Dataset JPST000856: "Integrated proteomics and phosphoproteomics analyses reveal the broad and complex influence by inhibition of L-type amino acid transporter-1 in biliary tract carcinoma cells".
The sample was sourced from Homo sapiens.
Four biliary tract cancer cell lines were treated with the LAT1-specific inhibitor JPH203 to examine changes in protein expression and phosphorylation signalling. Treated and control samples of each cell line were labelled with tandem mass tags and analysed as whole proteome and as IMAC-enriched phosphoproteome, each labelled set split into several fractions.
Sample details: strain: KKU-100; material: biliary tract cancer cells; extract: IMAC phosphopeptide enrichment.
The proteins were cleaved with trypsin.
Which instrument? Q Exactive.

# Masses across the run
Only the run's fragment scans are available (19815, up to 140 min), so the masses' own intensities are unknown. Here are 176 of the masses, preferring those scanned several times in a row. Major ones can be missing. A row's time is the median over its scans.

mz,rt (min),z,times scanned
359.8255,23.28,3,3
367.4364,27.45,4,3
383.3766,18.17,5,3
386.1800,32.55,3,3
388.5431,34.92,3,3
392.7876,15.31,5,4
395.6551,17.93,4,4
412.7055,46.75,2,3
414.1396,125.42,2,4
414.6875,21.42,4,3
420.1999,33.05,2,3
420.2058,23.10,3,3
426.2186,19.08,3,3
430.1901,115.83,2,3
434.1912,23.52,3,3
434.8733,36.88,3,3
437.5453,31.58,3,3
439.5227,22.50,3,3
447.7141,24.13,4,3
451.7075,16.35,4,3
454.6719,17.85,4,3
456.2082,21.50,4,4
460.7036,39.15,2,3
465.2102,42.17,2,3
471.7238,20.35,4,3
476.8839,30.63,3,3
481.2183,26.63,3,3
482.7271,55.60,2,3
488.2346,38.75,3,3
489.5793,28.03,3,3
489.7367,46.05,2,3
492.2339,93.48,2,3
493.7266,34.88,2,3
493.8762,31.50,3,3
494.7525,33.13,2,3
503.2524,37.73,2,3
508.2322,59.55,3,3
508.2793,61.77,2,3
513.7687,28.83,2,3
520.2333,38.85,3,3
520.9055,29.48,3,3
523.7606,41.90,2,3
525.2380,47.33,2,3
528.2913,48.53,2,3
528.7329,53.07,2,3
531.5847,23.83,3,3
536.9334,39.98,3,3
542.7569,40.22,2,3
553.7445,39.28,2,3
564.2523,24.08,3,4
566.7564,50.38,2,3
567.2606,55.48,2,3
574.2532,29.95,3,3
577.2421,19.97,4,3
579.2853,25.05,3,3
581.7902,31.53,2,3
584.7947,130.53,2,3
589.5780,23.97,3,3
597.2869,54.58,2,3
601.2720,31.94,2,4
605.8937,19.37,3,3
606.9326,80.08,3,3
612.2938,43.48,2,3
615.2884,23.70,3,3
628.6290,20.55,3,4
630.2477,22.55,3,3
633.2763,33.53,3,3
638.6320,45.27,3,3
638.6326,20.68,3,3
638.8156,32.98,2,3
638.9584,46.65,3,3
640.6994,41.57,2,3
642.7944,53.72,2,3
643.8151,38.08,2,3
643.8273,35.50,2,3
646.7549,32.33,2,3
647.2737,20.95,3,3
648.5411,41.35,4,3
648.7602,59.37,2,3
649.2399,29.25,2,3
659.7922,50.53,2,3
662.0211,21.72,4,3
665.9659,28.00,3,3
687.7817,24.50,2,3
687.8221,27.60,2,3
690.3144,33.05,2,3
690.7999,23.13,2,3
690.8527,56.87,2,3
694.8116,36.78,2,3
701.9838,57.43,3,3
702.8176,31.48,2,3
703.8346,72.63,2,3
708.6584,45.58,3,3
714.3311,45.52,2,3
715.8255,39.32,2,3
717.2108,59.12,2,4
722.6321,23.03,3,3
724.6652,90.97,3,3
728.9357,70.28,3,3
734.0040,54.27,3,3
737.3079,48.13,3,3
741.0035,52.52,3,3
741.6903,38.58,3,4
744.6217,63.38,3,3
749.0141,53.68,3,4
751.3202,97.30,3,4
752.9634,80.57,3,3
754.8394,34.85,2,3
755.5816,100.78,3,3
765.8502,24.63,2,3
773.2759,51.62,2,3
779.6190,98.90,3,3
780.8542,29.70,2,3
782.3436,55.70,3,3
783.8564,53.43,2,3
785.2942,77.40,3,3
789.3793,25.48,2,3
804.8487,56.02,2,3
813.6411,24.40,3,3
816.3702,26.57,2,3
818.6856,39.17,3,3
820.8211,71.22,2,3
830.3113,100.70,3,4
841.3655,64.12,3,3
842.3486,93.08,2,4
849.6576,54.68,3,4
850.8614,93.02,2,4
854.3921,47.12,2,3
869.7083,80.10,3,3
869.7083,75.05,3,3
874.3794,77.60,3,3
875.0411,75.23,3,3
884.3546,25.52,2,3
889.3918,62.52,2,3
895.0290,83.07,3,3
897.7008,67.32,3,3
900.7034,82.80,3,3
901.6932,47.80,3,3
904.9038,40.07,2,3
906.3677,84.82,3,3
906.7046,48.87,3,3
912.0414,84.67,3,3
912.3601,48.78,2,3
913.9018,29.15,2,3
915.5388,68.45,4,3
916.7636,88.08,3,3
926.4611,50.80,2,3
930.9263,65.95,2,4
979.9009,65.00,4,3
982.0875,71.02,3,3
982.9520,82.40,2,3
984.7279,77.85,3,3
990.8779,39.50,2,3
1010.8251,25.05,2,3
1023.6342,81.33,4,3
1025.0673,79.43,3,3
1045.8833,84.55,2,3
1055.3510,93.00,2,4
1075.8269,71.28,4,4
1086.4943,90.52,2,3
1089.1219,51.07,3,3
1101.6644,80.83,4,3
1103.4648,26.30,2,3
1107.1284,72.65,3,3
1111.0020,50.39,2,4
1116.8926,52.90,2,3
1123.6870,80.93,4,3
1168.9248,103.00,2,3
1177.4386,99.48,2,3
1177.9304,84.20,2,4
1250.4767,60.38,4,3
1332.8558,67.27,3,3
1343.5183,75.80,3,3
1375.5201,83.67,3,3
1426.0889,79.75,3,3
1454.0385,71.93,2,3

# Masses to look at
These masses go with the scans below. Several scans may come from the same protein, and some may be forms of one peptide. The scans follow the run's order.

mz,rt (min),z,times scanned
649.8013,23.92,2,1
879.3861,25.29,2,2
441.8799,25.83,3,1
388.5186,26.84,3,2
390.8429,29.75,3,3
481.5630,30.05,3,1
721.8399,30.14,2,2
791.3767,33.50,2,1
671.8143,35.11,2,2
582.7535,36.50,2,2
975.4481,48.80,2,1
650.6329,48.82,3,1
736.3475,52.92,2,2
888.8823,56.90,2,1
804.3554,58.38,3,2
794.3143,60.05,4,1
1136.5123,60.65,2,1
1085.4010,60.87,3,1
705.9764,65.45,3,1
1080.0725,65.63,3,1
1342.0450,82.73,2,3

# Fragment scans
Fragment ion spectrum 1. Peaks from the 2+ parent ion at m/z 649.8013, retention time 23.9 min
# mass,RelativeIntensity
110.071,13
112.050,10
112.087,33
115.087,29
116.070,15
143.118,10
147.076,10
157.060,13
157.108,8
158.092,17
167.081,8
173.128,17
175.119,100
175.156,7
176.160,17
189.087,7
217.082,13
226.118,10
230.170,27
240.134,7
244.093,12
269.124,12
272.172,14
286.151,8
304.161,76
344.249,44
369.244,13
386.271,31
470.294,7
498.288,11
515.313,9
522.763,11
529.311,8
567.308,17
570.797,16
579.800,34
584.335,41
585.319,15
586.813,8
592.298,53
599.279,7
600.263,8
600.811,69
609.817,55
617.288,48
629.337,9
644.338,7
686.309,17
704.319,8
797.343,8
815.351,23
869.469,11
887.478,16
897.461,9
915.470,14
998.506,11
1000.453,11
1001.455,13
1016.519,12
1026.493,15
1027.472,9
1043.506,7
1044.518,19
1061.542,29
Ranking:
1. [+229.1629]-RES[+79.9663]PSEER - almost certain
Matched peaks: [(112.09, "imm. R-NH3"), (157.11, "y1-H2O"), (158.09, "y1-NH3"), (175.12, "y1"), (230.17, "tag ion"), (286.15, "y2-H2O"), (304.16, "y2"), (386.27, "b1"), (498.29, "b2-NH3"), (515.31, "b2"), (584.34, "b3-H3PO4"), (599.28, "y5-H2O"), (600.26, "y5-NH3"), (600.81, "parent-H3PO4²⁺"), (617.29, "y5"), (686.31, "y6-H3PO4"), (815.35, "y7-H3PO4"), (897.46, "b6-H3PO4")]

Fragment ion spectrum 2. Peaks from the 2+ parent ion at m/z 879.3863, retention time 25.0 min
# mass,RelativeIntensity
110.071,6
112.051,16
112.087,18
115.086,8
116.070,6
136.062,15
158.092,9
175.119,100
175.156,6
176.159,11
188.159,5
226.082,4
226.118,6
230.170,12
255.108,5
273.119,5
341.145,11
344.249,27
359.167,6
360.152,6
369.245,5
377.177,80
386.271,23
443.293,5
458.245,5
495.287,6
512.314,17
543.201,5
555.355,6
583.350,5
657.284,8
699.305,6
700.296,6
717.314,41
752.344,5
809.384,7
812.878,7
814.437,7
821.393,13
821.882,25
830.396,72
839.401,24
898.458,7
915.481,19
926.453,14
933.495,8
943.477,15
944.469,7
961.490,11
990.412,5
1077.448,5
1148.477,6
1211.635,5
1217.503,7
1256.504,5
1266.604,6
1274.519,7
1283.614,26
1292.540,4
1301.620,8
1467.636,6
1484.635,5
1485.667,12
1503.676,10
Ranking:
1. [+229.1629]-RGS[+79.9663]ASGSEPAGDSDR - almost certain
Matched peaks: [(112.09, "imm. R-NH3"), (158.09, "y1-NH3"), (175.12, "y1"), (226.12, "internal-PAG"), (230.17, "tag ion"), (273.12, "y2-NH3"), (341.15, "internal-PAGD"), (359.17, "y3-H2O"), (360.15, "y3-NH3"), (377.18, "y3"), (386.27, "b1"), (443.29, "b2"), (512.31, "b3-H3PO4"), (543.20, "internal-PAGDSD"), (583.35, "b4-H3PO4"), (699.31, "y7-H2O"), (700.30, "y7-NH3"), (717.31, "y7"), (814.44, "b7-H3PO4"), (830.40, "parent-H3PO4²⁺"), (943.48, "b8-H3PO4"), (990.41, "y10"), (1077.45, "y11"), (1148.48, "y12"), (1217.50, "y13-H3PO4"), (1274.52, "y14-H3PO4"), (1283.61, "b12-H3PO4"), (1485.67, "b14-H3PO4")]

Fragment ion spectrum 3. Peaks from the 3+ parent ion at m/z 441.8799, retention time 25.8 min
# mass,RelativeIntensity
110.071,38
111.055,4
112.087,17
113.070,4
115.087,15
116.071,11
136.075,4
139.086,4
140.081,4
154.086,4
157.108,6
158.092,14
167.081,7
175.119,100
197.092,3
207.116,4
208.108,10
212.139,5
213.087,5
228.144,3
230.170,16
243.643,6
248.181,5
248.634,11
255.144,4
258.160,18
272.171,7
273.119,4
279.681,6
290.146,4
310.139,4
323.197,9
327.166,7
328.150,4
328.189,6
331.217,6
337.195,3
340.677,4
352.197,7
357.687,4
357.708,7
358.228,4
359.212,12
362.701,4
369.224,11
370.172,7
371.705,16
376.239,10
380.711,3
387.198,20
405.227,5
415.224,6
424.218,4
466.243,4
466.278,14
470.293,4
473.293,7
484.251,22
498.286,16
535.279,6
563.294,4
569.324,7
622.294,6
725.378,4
Ranking:
1. [+229.1629]-ERASS[+79.9663]PPDR - more likely than not
2. [+229.1629]-ERAS[+79.9663]SPPDR - less likely
The site of the modification is ambiguous.
Matched peaks, assuming the first: [(112.09, "imm. R-NH3"), (157.11, "y1-H2O"), (158.09, "y1-NH3"), (175.12, "y1"), (213.09, "internal-PD"), (228.14, "internal-RA"), (230.17, "tag ion"), (258.16, "b2²⁺"), (273.12, "y2-NH3"), (290.15, "y2"), (310.14, "internal-PPD"), (328.19, "b4-H2O²⁺"), (331.22, "a1"), (337.20, "b4²⁺"), (359.21, "b1"), (370.17, "y3-NH3"), (371.71, "b5-H3PO4²⁺"), (387.20, "y3"), (466.24, "y4-H2O"), (484.25, "y4"), (498.29, "b2-NH3"), (569.32, "b3-NH3")]

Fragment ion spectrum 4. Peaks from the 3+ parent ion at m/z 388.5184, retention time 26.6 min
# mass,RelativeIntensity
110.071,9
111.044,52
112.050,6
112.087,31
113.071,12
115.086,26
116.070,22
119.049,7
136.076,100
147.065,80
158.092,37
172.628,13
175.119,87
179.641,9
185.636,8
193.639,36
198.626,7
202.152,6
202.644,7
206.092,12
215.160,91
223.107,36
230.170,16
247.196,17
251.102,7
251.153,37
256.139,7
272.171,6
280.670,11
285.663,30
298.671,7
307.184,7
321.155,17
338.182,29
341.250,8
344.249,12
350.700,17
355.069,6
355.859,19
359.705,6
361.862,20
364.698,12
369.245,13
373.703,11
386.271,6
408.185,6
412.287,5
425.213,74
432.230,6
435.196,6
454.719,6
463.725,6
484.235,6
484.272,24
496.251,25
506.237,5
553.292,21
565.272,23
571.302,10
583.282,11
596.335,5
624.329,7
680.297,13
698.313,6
Ranking:
1. [+229.1629]-RDS[+79.9663]ASYR - highly likely
Matched peaks: [(112.09, "imm. R-NH3"), (136.08, "imm. Y"), (158.09, "y1-NH3"), (175.12, "y1"), (193.64, "b1²⁺"), (223.11, "internal-SY-CO"), (230.17, "tag ion"), (251.10, "internal-SY"), (251.15, "b2²⁺"), (285.66, "b3-H3PO4²⁺"), (321.16, "y2-NH3"), (338.18, "y2"), (355.86, "parent-H3PO4³⁺"), (364.70, "b5-H3PO4²⁺"), (386.27, "b1"), (408.19, "y3-NH3"), (425.21, "y3"), (484.27, "b2-NH3"), (496.25, "y4"), (565.27, "y5-H3PO4"), (680.30, "y6-H3PO4")]

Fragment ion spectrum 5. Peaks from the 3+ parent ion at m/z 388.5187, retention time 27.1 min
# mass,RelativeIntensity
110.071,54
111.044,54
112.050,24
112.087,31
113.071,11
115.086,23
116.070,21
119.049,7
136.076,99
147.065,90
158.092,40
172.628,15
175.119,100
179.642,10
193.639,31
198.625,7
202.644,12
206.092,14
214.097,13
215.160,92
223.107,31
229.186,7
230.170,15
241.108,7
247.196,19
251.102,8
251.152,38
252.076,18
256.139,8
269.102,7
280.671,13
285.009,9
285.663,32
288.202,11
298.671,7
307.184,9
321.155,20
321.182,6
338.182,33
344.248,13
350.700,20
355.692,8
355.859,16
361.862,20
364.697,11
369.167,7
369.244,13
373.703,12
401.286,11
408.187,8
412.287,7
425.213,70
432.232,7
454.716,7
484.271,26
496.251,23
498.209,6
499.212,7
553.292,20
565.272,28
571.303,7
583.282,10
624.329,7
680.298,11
Same precursor as scan 4. Recurring here: scan 4's b1²⁺, b2²⁺, y1, y2, y3 and y4.
Ranking:
1. [+229.1629]-RDS[+79.9663]ASYR - almost certain
Matched peaks: [(112.09, "imm. R-NH3"), (136.08, "imm. Y"), (158.09, "y1-NH3"), (175.12, "y1"), (193.64, "b1²⁺"), (223.11, "internal-SY-CO"), (230.17, "tag ion"), (251.10, "internal-SY"), (251.15, "b2²⁺"), (285.66, "b3-H3PO4²⁺"), (321.16, "y2-NH3"), (321.18, "b4-H3PO4²⁺"), (338.18, "y2"), (355.86, "parent-H3PO4³⁺"), (364.70, "b5-H3PO4²⁺"), (408.19, "y3-NH3"), (425.21, "y3"), (484.27, "b2-NH3"), (496.25, "y4"), (565.27, "y5-H3PO4"), (680.30, "y6-H3PO4")]

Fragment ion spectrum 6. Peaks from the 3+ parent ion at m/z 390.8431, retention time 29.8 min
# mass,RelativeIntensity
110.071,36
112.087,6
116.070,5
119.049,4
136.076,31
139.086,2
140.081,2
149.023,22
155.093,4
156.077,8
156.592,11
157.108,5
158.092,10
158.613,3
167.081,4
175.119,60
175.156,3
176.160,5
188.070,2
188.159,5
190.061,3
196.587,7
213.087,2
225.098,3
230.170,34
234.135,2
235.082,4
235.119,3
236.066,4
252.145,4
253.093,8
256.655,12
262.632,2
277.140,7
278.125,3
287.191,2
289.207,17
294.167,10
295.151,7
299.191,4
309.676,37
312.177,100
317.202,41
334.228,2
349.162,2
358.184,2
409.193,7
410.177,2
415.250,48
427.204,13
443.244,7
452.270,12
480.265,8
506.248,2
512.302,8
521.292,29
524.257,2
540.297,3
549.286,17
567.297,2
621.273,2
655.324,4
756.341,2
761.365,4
Ranking:
1. [+229.1629]-SYS[+79.9663]PDHR - almost certain
Matched peaks: [(110.07, "imm. H"), (112.09, "imm. R-NH3"), (136.08, "imm. Y"), (156.59, "y2²⁺"), (157.11, "y1-H2O"), (158.09, "y1-NH3"), (175.12, "y1"), (213.09, "internal-PD"), (225.10, "internal-DH-CO"), (230.17, "tag ion"), (253.09, "internal-DH"), (262.63, "y4²⁺"), (289.21, "a1"), (294.17, "y2-H2O"), (295.15, "y2-NH3"), (312.18, "y2"), (317.20, "b1"), (358.18, "parent-H3PO4³⁺"), (409.19, "y3-H2O"), (410.18, "y3-NH3"), (427.20, "y3"), (452.27, "a2"), (480.27, "b2"), (506.25, "y4-H2O"), (524.26, "y4"), (549.29, "b3-H3PO4"), (756.34, "y6-H3PO4"), (761.37, "b5-H3PO4")]

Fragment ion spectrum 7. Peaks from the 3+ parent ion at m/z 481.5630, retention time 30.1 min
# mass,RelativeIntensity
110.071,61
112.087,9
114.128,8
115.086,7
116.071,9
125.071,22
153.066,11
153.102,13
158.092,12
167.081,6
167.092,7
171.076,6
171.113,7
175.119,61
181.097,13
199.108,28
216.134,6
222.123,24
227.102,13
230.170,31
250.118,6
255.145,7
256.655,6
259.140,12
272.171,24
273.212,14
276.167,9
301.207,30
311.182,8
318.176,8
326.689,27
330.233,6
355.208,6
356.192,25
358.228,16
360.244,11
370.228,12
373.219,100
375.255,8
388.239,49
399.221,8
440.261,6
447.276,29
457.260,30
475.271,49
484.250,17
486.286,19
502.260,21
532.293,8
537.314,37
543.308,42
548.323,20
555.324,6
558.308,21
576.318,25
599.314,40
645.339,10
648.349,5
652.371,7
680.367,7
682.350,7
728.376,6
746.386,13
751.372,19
Ranking:
1. [+229.1629]-ASSTST[+79.9663]PEPTR - highly likely
2. [+229.1629]-ASSTS[+79.9663]TPEPTR - less likely
The site of the modification is ambiguous.
Matched peaks, assuming the first: [(112.09, "imm. R-NH3"), (158.09, "y1-NH3"), (171.11, "internal-PT-CO"), (175.12, "y1"), (181.10, "internal-PT-H2O"), (199.11, "internal-PT"), (227.10, "internal-PE"), (230.17, "tag ion"), (259.14, "y2-NH3"), (273.21, "a1"), (276.17, "y2"), (301.21, "b1"), (355.21, "y3-H2O"), (356.19, "y3-NH3"), (360.24, "a2"), (370.23, "b2-H2O"), (373.22, "y3"), (388.24, "b2"), (447.28, "a3"), (457.26, "b3-H2O"), (475.27, "b3"), (484.25, "y4-H2O"), (502.26, "y4"), (548.32, "a4"), (558.31, "b4-H2O"), (576.32, "b4"), (599.31, "y5"), (645.34, "b5-H2O"), (682.35, "y6-H3PO4"), (746.39, "b6-H3PO4")]

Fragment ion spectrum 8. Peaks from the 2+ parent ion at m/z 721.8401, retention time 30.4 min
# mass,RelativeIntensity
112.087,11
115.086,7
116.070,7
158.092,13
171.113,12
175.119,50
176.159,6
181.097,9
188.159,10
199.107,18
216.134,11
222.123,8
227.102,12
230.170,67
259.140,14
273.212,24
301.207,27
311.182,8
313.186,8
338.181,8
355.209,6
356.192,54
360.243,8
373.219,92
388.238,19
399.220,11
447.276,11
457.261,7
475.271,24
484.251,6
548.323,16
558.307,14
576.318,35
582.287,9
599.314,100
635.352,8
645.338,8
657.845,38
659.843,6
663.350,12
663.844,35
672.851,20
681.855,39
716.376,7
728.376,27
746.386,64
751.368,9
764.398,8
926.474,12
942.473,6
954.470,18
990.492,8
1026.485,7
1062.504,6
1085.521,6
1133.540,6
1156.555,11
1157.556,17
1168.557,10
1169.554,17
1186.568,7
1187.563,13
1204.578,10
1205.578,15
Same neutral mass as scan 7, in a different charge state and at about the same time. The peaks in common include that scan's b1, b2, b3, b4, y1, y3 and y5.
Ranking:
1. [+229.1629]-ASSTST[+79.9663]PEPTR - highly likely
Matched peaks: [(112.09, "imm. R-NH3"), (158.09, "y1-NH3"), (171.11, "internal-PT-CO"), (175.12, "y1"), (181.10, "internal-PT-H2O"), (199.11, "internal-PT"), (227.10, "internal-PE"), (230.17, "tag ion"), (259.14, "y2-NH3"), (273.21, "a1"), (301.21, "b1"), (355.21, "y3-H2O"), (356.19, "y3-NH3"), (360.24, "a2"), (373.22, "y3"), (388.24, "b2"), (447.28, "a3"), (457.26, "b3-H2O"), (475.27, "b3"), (484.25, "y4-H2O"), (548.32, "a4"), (558.31, "b4-H2O"), (576.32, "b4"), (582.29, "y5-NH3"), (599.31, "y5"), (635.35, "a5"), (645.34, "b5-H2O"), (663.35, "b5"), (672.85, "parent-H3PO4²⁺"), (746.39, "b6-H3PO4")]

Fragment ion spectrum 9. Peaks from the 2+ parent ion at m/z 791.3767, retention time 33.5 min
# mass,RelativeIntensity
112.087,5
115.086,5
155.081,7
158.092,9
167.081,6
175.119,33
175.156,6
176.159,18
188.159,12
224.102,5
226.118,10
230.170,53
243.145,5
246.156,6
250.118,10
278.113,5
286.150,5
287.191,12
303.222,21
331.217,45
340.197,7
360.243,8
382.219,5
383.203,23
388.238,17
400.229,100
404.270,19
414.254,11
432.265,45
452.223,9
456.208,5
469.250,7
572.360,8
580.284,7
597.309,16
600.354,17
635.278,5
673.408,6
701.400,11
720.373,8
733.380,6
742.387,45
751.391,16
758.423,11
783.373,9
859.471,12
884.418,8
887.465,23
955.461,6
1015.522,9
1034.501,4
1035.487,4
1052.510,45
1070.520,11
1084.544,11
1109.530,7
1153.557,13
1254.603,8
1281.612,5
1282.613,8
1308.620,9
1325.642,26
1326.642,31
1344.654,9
Ranking:
1. [+229.1629]-TTPATGEQS[+79.9663]PGAR - almost certain
Matched peaks: [(112.09, "imm. R-NH3"), (155.08, "internal-PG"), (158.09, "y1-NH3"), (175.12, "y1"), (226.12, "internal-PGA"), (230.17, "tag ion"), (246.16, "y2"), (286.15, "y3-NH3"), (303.22, "a1"), (331.22, "b1"), (382.22, "y4-H2O"), (383.20, "y4-NH3"), (400.23, "y4"), (404.27, "a2"), (414.25, "b2-H2O"), (432.27, "b2"), (456.21, "internal-PATGE"), (469.25, "y5-H3PO4"), (572.36, "a4"), (597.31, "y6-H3PO4"), (600.35, "b4"), (673.41, "a5"), (701.40, "b5"), (742.39, "parent-H3PO4²⁺"), (758.42, "b6"), (783.37, "y8-H3PO4"), (859.47, "a7"), (884.42, "y9-H3PO4"), (887.47, "b7"), (955.46, "y10-H3PO4"), (1015.52, "b8"), (1052.51, "y11-H3PO4"), (1084.54, "b9-H3PO4"), (1153.56, "y12-H3PO4")]

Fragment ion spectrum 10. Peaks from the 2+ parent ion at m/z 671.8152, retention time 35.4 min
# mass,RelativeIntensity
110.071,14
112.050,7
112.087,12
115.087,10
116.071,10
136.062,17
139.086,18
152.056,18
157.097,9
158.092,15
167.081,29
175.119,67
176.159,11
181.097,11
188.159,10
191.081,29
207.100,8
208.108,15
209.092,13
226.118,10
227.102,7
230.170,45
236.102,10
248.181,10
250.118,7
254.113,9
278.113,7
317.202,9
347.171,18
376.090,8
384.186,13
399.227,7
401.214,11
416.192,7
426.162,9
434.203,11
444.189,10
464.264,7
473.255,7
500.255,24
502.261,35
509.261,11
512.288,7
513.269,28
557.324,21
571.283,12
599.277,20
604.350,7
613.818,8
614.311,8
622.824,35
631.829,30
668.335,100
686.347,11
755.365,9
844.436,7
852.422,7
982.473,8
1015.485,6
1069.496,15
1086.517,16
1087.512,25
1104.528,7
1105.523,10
Ranking:
1. [+229.1629]-SSSLGNS[+79.9663]PER - more likely than not
2. [+229.1629]-SS[+79.9663]SLGNSPER - less likely
3. [+229.1629]-SSS[+79.9663]LGNSPER - less likely
The site of the modification is ambiguous.
Matched peaks, assuming the first: [(112.09, "imm. R-NH3"), (158.09, "y1-NH3"), (175.12, "y1"), (230.17, "tag ion"), (317.20, "b1"), (384.19, "y3-NH3"), (401.21, "y3"), (473.26, "b3-H2O"), (604.35, "b4"), (622.82, "parent-H3PO4²⁺"), (844.44, "b7-H3PO4")]

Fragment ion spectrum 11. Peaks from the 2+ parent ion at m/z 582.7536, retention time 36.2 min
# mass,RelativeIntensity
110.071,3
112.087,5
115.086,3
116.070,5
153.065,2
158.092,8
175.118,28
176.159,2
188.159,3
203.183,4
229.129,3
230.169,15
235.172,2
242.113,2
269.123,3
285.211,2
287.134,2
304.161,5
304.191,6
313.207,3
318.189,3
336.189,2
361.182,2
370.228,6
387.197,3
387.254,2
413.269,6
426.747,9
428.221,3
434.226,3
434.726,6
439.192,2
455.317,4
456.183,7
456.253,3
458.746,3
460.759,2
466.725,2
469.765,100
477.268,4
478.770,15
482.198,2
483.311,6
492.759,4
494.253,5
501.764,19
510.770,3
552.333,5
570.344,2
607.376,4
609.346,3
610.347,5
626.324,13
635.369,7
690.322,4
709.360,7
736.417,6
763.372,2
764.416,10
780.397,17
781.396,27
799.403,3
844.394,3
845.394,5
Ranking:
1. [+229.1629]-M[+15.9949]GLS[+79.9663]M[+15.9949]ER - highly likely
Matched peaks: [(112.09, "imm. R-NH3"), (158.09, "y1-NH3"), (175.12, "y1"), (230.17, "tag ion"), (287.13, "y2-NH3"), (304.16, "y2"), (370.23, "b2-CH4SO"), (387.20, "y3-CH4SO"), (434.23, "b2"), (483.31, "b3-CH4SO"), (690.32, "y6-H3PO4"), (763.37, "b5-H3PO4")]

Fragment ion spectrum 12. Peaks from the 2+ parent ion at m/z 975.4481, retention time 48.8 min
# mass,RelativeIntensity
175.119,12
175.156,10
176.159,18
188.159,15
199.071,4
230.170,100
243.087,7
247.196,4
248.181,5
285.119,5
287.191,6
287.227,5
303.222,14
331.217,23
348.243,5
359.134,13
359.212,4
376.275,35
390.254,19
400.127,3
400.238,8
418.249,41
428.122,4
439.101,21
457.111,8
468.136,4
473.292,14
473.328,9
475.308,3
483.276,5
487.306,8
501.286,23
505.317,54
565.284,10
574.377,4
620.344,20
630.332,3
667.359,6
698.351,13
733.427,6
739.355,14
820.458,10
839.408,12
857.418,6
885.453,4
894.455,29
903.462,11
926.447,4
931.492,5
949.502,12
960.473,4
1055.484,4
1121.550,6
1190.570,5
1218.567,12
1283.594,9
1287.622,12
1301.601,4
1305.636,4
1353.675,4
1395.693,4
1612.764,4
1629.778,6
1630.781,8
Ranking:
1. [+229.1629]-TSM[+15.9949]PS[+79.9663]GDESIDEK[+229.1629] - almost certain
Matched peaks: [(230.17, "tag ion"), (303.22, "a1"), (331.22, "b1"), (376.28, "y1"), (390.25, "a2"), (400.24, "b2-H2O"), (418.25, "b2"), (487.31, "y2-H2O"), (501.29, "b3-CH4SO"), (505.32, "y2"), (565.28, "b3"), (620.34, "y3"), (733.43, "y4"), (820.46, "y5"), (926.45, "parent-H3PO4²⁺"), (931.49, "y6-H2O"), (949.50, "y6"), (1121.55, "y8"), (1190.57, "y9-H3PO4"), (1287.62, "y10-H3PO4")]

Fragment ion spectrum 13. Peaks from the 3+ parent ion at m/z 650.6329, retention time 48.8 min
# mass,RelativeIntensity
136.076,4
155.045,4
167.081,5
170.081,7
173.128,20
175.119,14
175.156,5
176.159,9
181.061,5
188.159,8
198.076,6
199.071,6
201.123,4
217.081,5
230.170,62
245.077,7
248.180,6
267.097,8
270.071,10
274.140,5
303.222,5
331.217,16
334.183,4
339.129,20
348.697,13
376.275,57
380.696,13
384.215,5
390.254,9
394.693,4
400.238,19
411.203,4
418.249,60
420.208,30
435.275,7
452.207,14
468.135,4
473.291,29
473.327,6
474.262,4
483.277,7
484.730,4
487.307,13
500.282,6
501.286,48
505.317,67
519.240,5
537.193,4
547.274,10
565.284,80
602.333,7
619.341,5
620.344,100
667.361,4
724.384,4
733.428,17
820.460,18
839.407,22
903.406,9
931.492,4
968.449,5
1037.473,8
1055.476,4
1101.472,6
The same neutral mass as scan 12, in a different charge state and at about the same time. Recurring here: scan 12's b1, b2, b3, y1, y2, y3, y4 and y5.
Ranking:
1. [+229.1629]-TSM[+15.9949]PS[+79.9663]GDESIDEK[+229.1629] - almost certain
Matched peaks: [(173.13, "internal-SI-CO"), (199.07, "internal-ES-H2O"), (201.12, "internal-SI"), (217.08, "internal-ES"), (230.17, "tag ion"), (245.08, "internal-DE"), (303.22, "a1"), (331.22, "b1"), (376.28, "y1"), (390.25, "a2"), (400.24, "b2-H2O"), (418.25, "b2"), (487.31, "y2-H2O"), (501.29, "b3-CH4SO"), (505.32, "y2"), (547.27, "b3-H2O"), (565.28, "b3"), (602.33, "y3-H2O"), (620.34, "y3"), (733.43, "y4"), (820.46, "y5"), (903.41, "b7-H3PO4"), (931.49, "y6-H2O")]

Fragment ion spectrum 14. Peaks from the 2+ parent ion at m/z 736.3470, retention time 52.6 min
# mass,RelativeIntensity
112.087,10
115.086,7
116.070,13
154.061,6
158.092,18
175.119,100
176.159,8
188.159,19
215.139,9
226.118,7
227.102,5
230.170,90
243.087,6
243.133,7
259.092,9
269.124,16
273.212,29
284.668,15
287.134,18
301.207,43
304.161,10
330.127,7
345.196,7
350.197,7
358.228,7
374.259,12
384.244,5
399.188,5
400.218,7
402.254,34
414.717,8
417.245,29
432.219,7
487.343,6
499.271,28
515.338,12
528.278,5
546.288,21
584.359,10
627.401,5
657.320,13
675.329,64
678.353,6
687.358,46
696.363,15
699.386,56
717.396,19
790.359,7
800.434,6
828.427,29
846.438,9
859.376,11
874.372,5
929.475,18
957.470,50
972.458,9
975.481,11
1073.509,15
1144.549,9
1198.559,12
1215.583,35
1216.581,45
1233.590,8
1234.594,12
Ranking:
1. [+229.1629]-ATIS[+79.9663]DEEIER - almost certain
Matched peaks: [(112.09, "imm. R-NH3"), (158.09, "y1-NH3"), (175.12, "y1"), (215.14, "internal-TI"), (230.17, "tag ion"), (243.13, "internal-EI"), (259.09, "internal-EE"), (273.21, "a1"), (287.13, "y2-NH3"), (301.21, "b1"), (304.16, "y2"), (374.26, "a2"), (384.24, "b2-H2O"), (400.22, "y3-NH3"), (402.25, "b2"), (417.25, "y3"), (487.34, "a3"), (515.34, "b3"), (528.28, "y4-H2O"), (546.29, "y4"), (584.36, "b4-H3PO4"), (657.32, "y5-H2O"), (675.33, "y5"), (687.36, "parent-H3PO4²⁺"), (699.39, "b5-H3PO4"), (790.36, "y6"), (828.43, "b6-H3PO4"), (859.38, "y7-H3PO4"), (957.47, "b7-H3PO4"), (972.46, "y8-H3PO4"), (1073.51, "y9-H3PO4")]

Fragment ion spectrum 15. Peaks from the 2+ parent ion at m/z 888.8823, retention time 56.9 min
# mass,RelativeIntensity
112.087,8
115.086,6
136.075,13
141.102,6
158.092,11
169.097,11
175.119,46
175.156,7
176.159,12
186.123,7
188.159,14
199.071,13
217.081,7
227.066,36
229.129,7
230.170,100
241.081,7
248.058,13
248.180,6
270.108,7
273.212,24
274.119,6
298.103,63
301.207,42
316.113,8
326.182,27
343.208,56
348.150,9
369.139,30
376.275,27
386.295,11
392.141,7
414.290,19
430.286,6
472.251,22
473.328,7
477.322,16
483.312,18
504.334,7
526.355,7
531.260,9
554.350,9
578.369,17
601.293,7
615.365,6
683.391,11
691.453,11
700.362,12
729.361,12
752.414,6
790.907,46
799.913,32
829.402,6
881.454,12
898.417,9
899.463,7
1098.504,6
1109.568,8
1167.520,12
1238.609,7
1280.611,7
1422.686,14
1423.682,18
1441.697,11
Ranking:
1. [+229.1629]-ALS[+79.9663]AES[+79.9663]EVEEPAR - highly likely
Matched peaks: [(112.09, "imm. R-NH3"), (158.09, "y1-NH3"), (175.12, "y1"), (229.13, "y2-NH3"), (230.17, "tag ion"), (273.21, "a1"), (301.21, "b1"), (326.18, "y3-NH3"), (343.21, "y3"), (386.30, "a2"), (414.29, "b2"), (472.25, "y4"), (483.31, "b3-H3PO4"), (554.35, "b4-H3PO4"), (601.29, "y5"), (683.39, "b5-H3PO4"), (700.36, "y6"), (829.40, "y7"), (898.42, "y8-H3PO4"), (1098.50, "y10-H3PO4")]

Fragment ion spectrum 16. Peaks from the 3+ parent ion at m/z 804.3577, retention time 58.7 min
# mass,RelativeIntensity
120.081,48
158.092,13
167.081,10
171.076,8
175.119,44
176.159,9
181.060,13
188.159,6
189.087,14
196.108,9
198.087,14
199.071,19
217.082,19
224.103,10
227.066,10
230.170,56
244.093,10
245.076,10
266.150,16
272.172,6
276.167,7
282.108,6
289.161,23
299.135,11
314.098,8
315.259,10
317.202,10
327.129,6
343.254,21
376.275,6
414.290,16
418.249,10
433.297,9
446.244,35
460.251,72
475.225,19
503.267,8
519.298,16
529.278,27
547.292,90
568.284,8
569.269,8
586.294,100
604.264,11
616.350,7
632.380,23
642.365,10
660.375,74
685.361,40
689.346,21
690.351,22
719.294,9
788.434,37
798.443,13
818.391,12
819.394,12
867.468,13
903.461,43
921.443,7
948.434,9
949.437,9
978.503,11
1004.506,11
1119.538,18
Ranking:
1. [+229.1629]-SETIQDTDTQS[+79.9663]LVGS[+79.9663]PSTR - more likely than not
2. [+229.1629]-SETIQDTDT[+79.9663]QSLVGS[+79.9663]PSTR - less likely
The site of the modification is ambiguous.
Matched peaks, assuming the first: [(158.09, "y1-NH3"), (171.08, "internal-ST-H2O"), (175.12, "y1"), (189.09, "internal-ST"), (199.07, "internal-DT-H2O"), (217.08, "internal-DT"), (230.17, "tag ion"), (244.09, "internal-QD"), (276.17, "y2"), (317.20, "b1"), (418.25, "a2"), (446.24, "b2"), (460.25, "y4"), (519.30, "a3"), (529.28, "b3-H2O"), (547.29, "b3"), (586.29, "y6-H3PO4"), (632.38, "a4"), (642.37, "b4-H2O"), (660.38, "b4"), (685.36, "y7-H3PO4"), (788.43, "b5"), (798.44, "y8-H3PO4"), (903.46, "b6"), (1004.51, "b7"), (1119.54, "b8")]

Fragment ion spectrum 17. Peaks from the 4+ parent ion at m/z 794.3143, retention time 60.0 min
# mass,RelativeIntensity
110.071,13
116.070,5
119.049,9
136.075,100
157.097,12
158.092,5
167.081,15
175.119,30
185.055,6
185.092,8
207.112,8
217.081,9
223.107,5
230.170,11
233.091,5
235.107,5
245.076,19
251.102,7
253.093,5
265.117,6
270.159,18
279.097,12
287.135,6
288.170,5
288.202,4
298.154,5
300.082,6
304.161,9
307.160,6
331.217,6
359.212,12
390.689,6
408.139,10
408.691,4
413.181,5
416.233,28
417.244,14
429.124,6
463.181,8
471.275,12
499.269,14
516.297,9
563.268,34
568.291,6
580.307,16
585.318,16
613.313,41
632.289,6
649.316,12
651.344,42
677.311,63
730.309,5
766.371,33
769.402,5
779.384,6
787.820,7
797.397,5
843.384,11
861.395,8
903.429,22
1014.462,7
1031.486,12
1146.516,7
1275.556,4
Ranking:
1. [+229.1629]-EGM[+15.9949]NPSYDEYADS[+79.9663]DEDQHDAYLER - almost certain
Matched peaks: [(110.07, "imm. H"), (136.08, "imm. Y"), (157.10, "internal-PS-CO"), (158.09, "y1-NH3"), (167.08, "internal-PS-H2O"), (175.12, "y1"), (185.09, "internal-PS"), (207.11, "internal-YA-CO"), (217.08, "internal-DE-CO"), (223.11, "internal-SY-CO"), (230.17, "tag ion"), (233.09, "internal-SY-H2O"), (235.11, "internal-YA"), (245.08, "internal-DE"), (251.10, "internal-SY"), (253.09, "internal-HD"), (279.10, "internal-YD"), (287.14, "y2-NH3"), (304.16, "y2"), (331.22, "a1"), (359.21, "b1"), (408.14, "internal-YDE"), (416.23, "b2"), (417.24, "y3"), (463.18, "internal-PSYD"), (499.27, "b3-CH4SO"), (563.27, "b3"), (580.31, "y4"), (613.31, "b4-CH4SO"), (649.32, "a4"), (651.34, "y5"), (677.31, "b4"), (730.31, "y12-H3PO4²⁺"), (766.37, "y6"), (787.82, "y13-H3PO4²⁺"), (797.40, "b6-CH4SO"), (843.38, "b6-H2O"), (861.40, "b6"), (903.43, "y7"), (1014.46, "y8-NH3"), (1031.49, "y8"), (1146.52, "y9"), (1275.56, "y10")]

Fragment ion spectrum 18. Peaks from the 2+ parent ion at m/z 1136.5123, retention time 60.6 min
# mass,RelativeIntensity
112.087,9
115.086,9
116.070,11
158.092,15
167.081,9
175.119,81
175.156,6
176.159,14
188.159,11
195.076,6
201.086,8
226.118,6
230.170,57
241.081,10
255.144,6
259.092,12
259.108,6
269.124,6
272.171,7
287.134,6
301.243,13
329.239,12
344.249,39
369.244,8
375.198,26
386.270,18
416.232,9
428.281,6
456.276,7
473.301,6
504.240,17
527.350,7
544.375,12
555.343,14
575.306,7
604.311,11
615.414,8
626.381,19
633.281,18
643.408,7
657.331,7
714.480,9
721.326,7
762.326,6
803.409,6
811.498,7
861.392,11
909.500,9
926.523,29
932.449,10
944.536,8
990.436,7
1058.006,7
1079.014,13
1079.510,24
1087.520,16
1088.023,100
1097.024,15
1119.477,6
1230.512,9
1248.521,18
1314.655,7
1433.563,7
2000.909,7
Ranking:
1. [+229.1629]-RSVAVS[+79.9663]DEEEVEEEAER - almost certain
Matched peaks: [(112.09, "imm. R-NH3"), (158.09, "y1-NH3"), (175.12, "y1"), (230.17, "tag ion"), (287.13, "y2-NH3"), (375.20, "y3"), (386.27, "b1"), (456.28, "b2-NH3"), (473.30, "b2"), (504.24, "y4"), (544.38, "a3"), (555.34, "b3-NH3"), (615.41, "a4"), (626.38, "b4-NH3"), (633.28, "y5"), (643.41, "b4"), (657.33, "b10-H3PO4²⁺"), (762.33, "y6"), (811.50, "b6-H3PO4"), (861.39, "y7"), (926.52, "b7-H3PO4"), (990.44, "y8"), (1087.52, "parent-H3PO4²⁺"), (1119.48, "y9"), (1230.51, "y10-H2O"), (1248.52, "y10")]

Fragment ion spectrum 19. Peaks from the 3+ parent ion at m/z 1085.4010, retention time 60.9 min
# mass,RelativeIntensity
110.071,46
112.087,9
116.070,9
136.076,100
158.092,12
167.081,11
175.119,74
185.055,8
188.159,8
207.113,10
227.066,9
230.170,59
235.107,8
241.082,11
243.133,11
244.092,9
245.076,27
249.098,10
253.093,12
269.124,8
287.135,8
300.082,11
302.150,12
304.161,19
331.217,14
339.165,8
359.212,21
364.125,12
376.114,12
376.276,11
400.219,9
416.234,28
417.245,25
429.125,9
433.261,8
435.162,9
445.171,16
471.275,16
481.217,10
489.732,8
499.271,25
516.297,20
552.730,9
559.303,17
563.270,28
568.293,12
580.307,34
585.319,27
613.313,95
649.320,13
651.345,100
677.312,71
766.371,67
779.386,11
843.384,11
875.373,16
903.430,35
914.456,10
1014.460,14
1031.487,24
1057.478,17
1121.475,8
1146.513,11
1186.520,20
Ranking:
1. [+229.1629]-EGM[+15.9949]NPS[+79.9663]YDEY[+79.9663]ADSDEDQHDAYLER - about even
2. [+229.1629]-EGM[+15.9949]NPS[+79.9663]YDEYADS[+79.9663]DEDQHDAYLER - about even
The site of the modification is ambiguous.
Matched peaks, assuming the first: [(110.07, "imm. H"), (112.09, "imm. R-NH3"), (136.08, "imm. Y"), (158.09, "y1-NH3"), (175.12, "y1"), (207.11, "internal-AY-CO"), (227.07, "internal-DE-H2O"), (230.17, "tag ion"), (235.11, "internal-AY"), (243.13, "internal-LE"), (244.09, "internal-DQ"), (245.08, "internal-DE"), (253.09, "internal-HD"), (287.14, "y2-NH3"), (304.16, "y2"), (331.22, "a1"), (359.21, "b1"), (400.22, "y3-NH3"), (416.23, "b2"), (417.25, "y3"), (499.27, "b3-CH4SO"), (563.27, "b3"), (580.31, "y4"), (613.31, "b4-CH4SO"), (649.32, "a4"), (651.35, "y5"), (677.31, "b4"), (766.37, "y6"), (843.38, "b6-H3PO4"), (903.43, "y7"), (1014.46, "y8-NH3"), (1031.49, "y8"), (1121.48, "b8-H3PO4"), (1146.51, "y9")]

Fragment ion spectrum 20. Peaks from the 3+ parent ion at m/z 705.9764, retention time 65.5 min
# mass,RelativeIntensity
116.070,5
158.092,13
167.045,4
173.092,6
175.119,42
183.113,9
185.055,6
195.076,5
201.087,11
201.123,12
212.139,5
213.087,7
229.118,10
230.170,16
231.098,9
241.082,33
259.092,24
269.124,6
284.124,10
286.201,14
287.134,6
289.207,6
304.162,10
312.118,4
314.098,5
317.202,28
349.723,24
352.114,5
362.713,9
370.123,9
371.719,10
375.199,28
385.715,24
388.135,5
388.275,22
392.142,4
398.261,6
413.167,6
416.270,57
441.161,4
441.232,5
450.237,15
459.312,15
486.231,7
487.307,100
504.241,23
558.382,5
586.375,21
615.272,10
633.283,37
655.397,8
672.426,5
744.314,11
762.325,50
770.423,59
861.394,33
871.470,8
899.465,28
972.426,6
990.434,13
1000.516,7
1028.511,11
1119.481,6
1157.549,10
Against scan 18, the neutral mass is about 156.10 Da lighter. Shared peaks include scan 18's y1, y3, y4, y5, y6, y7, y8 and y9. Moved by the same mass: that scan's b2 to 317.20 (b1 here), b4 to 487.31 (b3 here).
Ranking:
1. [+229.1629]-SVAVS[+79.9663]DEEEVEEEAER - almost certain
Matched peaks: [(158.09, "y1-NH3"), (173.09, "internal-EA-CO"), (175.12, "y1"), (201.09, "internal-EA"), (201.12, "internal-EV-CO"), (229.12, "internal-EV"), (230.17, "tag ion"), (231.10, "internal-EE-CO"), (241.08, "internal-EE-H2O"), (259.09, "internal-EE"), (287.13, "y2-NH3"), (289.21, "a1"), (304.16, "y2"), (317.20, "b1"), (370.12, "internal-EEE-H2O"), (375.20, "y3"), (388.14, "internal-EEE"), (388.28, "a2"), (398.26, "b2-H2O"), (416.27, "b2"), (459.31, "a3"), (486.23, "y4-H2O"), (487.31, "b3"), (504.24, "y4"), (558.38, "a4"), (586.38, "b4"), (615.27, "y5-H2O"), (633.28, "y5"), (655.40, "b5-H3PO4"), (744.31, "y6-H2O"), (762.33, "y6"), (770.42, "b6-H3PO4"), (861.39, "y7"), (899.47, "b7-H3PO4"), (972.43, "y8-H2O"), (990.43, "y8"), (1028.51, "b8-H3PO4"), (1119.48, "y9"), (1157.55, "b9-H3PO4")]

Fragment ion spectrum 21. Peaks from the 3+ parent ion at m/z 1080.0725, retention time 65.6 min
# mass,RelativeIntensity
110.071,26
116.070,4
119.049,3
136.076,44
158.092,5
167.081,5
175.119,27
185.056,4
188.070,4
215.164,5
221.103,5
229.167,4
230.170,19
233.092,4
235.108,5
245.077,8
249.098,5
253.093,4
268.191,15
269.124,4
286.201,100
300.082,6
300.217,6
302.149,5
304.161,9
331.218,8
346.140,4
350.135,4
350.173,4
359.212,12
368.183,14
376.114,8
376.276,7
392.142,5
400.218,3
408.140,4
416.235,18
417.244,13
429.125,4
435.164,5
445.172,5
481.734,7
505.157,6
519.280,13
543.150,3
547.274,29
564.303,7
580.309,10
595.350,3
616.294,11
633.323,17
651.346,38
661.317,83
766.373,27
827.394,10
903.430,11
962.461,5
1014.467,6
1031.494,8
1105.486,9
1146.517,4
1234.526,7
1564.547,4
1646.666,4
Ranking:
1. [+229.1629]-EGMNPS[+79.9663]YDEYADS[+79.9663]DEDQHDAYLER - about even
2. [+229.1629]-EGMNPS[+79.9663]YDEY[+79.9663]ADSDEDQHDAYLER - about even
The site of the modification is ambiguous.
Matched peaks, assuming the first: [(110.07, "imm. H"), (136.08, "imm. Y"), (158.09, "y1-NH3"), (175.12, "y1"), (230.17, "tag ion"), (235.11, "internal-YA"), (245.08, "internal-DE"), (253.09, "internal-HD"), (304.16, "y2"), (331.22, "a1"), (350.14, "internal-YAD"), (359.21, "b1"), (400.22, "y3-NH3"), (408.14, "internal-YDE"), (416.24, "b2"), (417.24, "y3"), (519.28, "a3"), (543.15, "internal-PS[+79.9663]YD"), (547.27, "b3"), (580.31, "y4"), (633.32, "a4"), (651.35, "y5"), (661.32, "b4"), (766.37, "y6"), (827.39, "b6-H3PO4"), (903.43, "y7"), (1014.47, "y8-NH3"), (1031.49, "y8"), (1105.49, "b8-H3PO4"), (1146.52, "y9"), (1234.53, "b9-H3PO4")]

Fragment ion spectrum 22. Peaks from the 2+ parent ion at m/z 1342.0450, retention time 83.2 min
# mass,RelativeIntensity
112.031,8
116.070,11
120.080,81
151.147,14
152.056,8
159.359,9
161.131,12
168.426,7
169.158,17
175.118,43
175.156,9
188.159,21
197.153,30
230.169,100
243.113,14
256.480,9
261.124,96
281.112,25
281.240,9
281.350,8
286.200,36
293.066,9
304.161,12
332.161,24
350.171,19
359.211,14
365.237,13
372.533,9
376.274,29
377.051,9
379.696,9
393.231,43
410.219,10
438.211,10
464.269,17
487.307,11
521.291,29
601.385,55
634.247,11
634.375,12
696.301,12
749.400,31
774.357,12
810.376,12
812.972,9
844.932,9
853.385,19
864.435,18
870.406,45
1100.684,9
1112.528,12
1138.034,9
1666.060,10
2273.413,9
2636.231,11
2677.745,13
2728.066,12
Ranking:
1. [+229.1629]-YAGLDDT[+79.9663]DS[+79.9663]EDELPPGWEER - almost certain
Matched peaks: [(175.12, "y1"), (230.17, "tag ion"), (304.16, "y2"), (365.24, "a1"), (393.23, "b1"), (438.21, "internal-PPGW"), (464.27, "b2"), (521.29, "b3"), (634.38, "b4"), (696.30, "internal-PPGWEE"), (749.40, "b5"), (853.39, "y7-NH3"), (870.41, "y7"), (1112.53, "y9")]

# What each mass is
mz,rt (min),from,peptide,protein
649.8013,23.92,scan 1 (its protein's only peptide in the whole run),[+229.1629]-RES[+79.9663]PSEER,MIDEAS (rests on one peptide)
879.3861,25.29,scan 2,[+229.1629]-RGS[+79.9663]ASGSEPAGDSDR,HLCS
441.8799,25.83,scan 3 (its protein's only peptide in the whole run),[+229.1629]-ERASS[+79.9663]PPDR (site uncertain),ARGLU1 (rests on one peptide)
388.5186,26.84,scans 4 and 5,[+229.1629]-RDS[+79.9663]ASYR,DDX17
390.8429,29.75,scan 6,[+229.1629]-SYS[+79.9663]PDHR,ELOA
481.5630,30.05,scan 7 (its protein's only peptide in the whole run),[+229.1629]-ASSTST[+79.9663]PEPTR (site uncertain),ENAH (rests on one peptide)
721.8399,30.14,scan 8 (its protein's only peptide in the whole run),[+229.1629]-ASSTST[+79.9663]PEPTR,ENAH (rests on one peptide)
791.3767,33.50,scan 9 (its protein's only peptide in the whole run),[+229.1629]-TTPATGEQS[+79.9663]PGAR,WWP2 (rests on one peptide)
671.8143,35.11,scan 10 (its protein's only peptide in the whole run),[+229.1629]-SSSLGNS[+79.9663]PER (site uncertain),ATAT1 (rests on one peptide)
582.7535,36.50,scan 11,[+229.1629]-M[+15.9949]GLS[+79.9663]M[+15.9949]ER,HNRNPM
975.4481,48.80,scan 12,[+229.1629]-TSM[+15.9949]PS[+79.9663]GDESIDEK[+229.1629],ERCC6
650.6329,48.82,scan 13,[+229.1629]-TSM[+15.9949]PS[+79.9663]GDESIDEK[+229.1629],ERCC6
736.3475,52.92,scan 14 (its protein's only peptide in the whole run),[+229.1629]-ATIS[+79.9663]DEEIER,CHMP2B (rests on one peptide)
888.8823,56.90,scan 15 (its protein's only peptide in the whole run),[+229.1629]-ALS[+79.9663]AES[+79.9663]EVEEPAR,ZNF513 (rests on one peptide)
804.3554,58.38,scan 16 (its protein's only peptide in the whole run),[+229.1629]-SETIQDTDTQS[+79.9663]LVGS[+79.9663]PSTR (site uncertain),ARHGEF12 (rests on one peptide)
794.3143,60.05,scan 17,[+229.1629]-EGM[+15.9949]NPSYDEYADS[+79.9663]DEDQHDAYLER,SSRP1
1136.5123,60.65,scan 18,[+229.1629]-RSVAVS[+79.9663]DEEEVEEEAER,MORC2
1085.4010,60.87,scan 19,[+229.1629]-EGM[+15.9949]NPS[+79.9663]YDEY[+79.9663]ADSDEDQHDAYLER (site uncertain),SSRP1
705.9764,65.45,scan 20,[+229.1629]-SVAVS[+79.9663]DEEEVEEEAER,MORC2
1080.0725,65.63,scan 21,[+229.1629]-EGMNPS[+79.9663]YDEYADS[+79.9663]DEDQHDAYLER (site uncertain),SSRP1
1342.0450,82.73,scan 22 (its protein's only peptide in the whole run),[+229.1629]-YAGLDDT[+79.9663]DS[+79.9663]EDELPPGWEER,WWOX (rests on one peptide)

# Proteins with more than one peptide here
- Scans 18 and 20: 2 peptides of ATPase MORC2 (MORC2, Q9Y6X9). These scans cover residues 738-754 of its 1032 residues.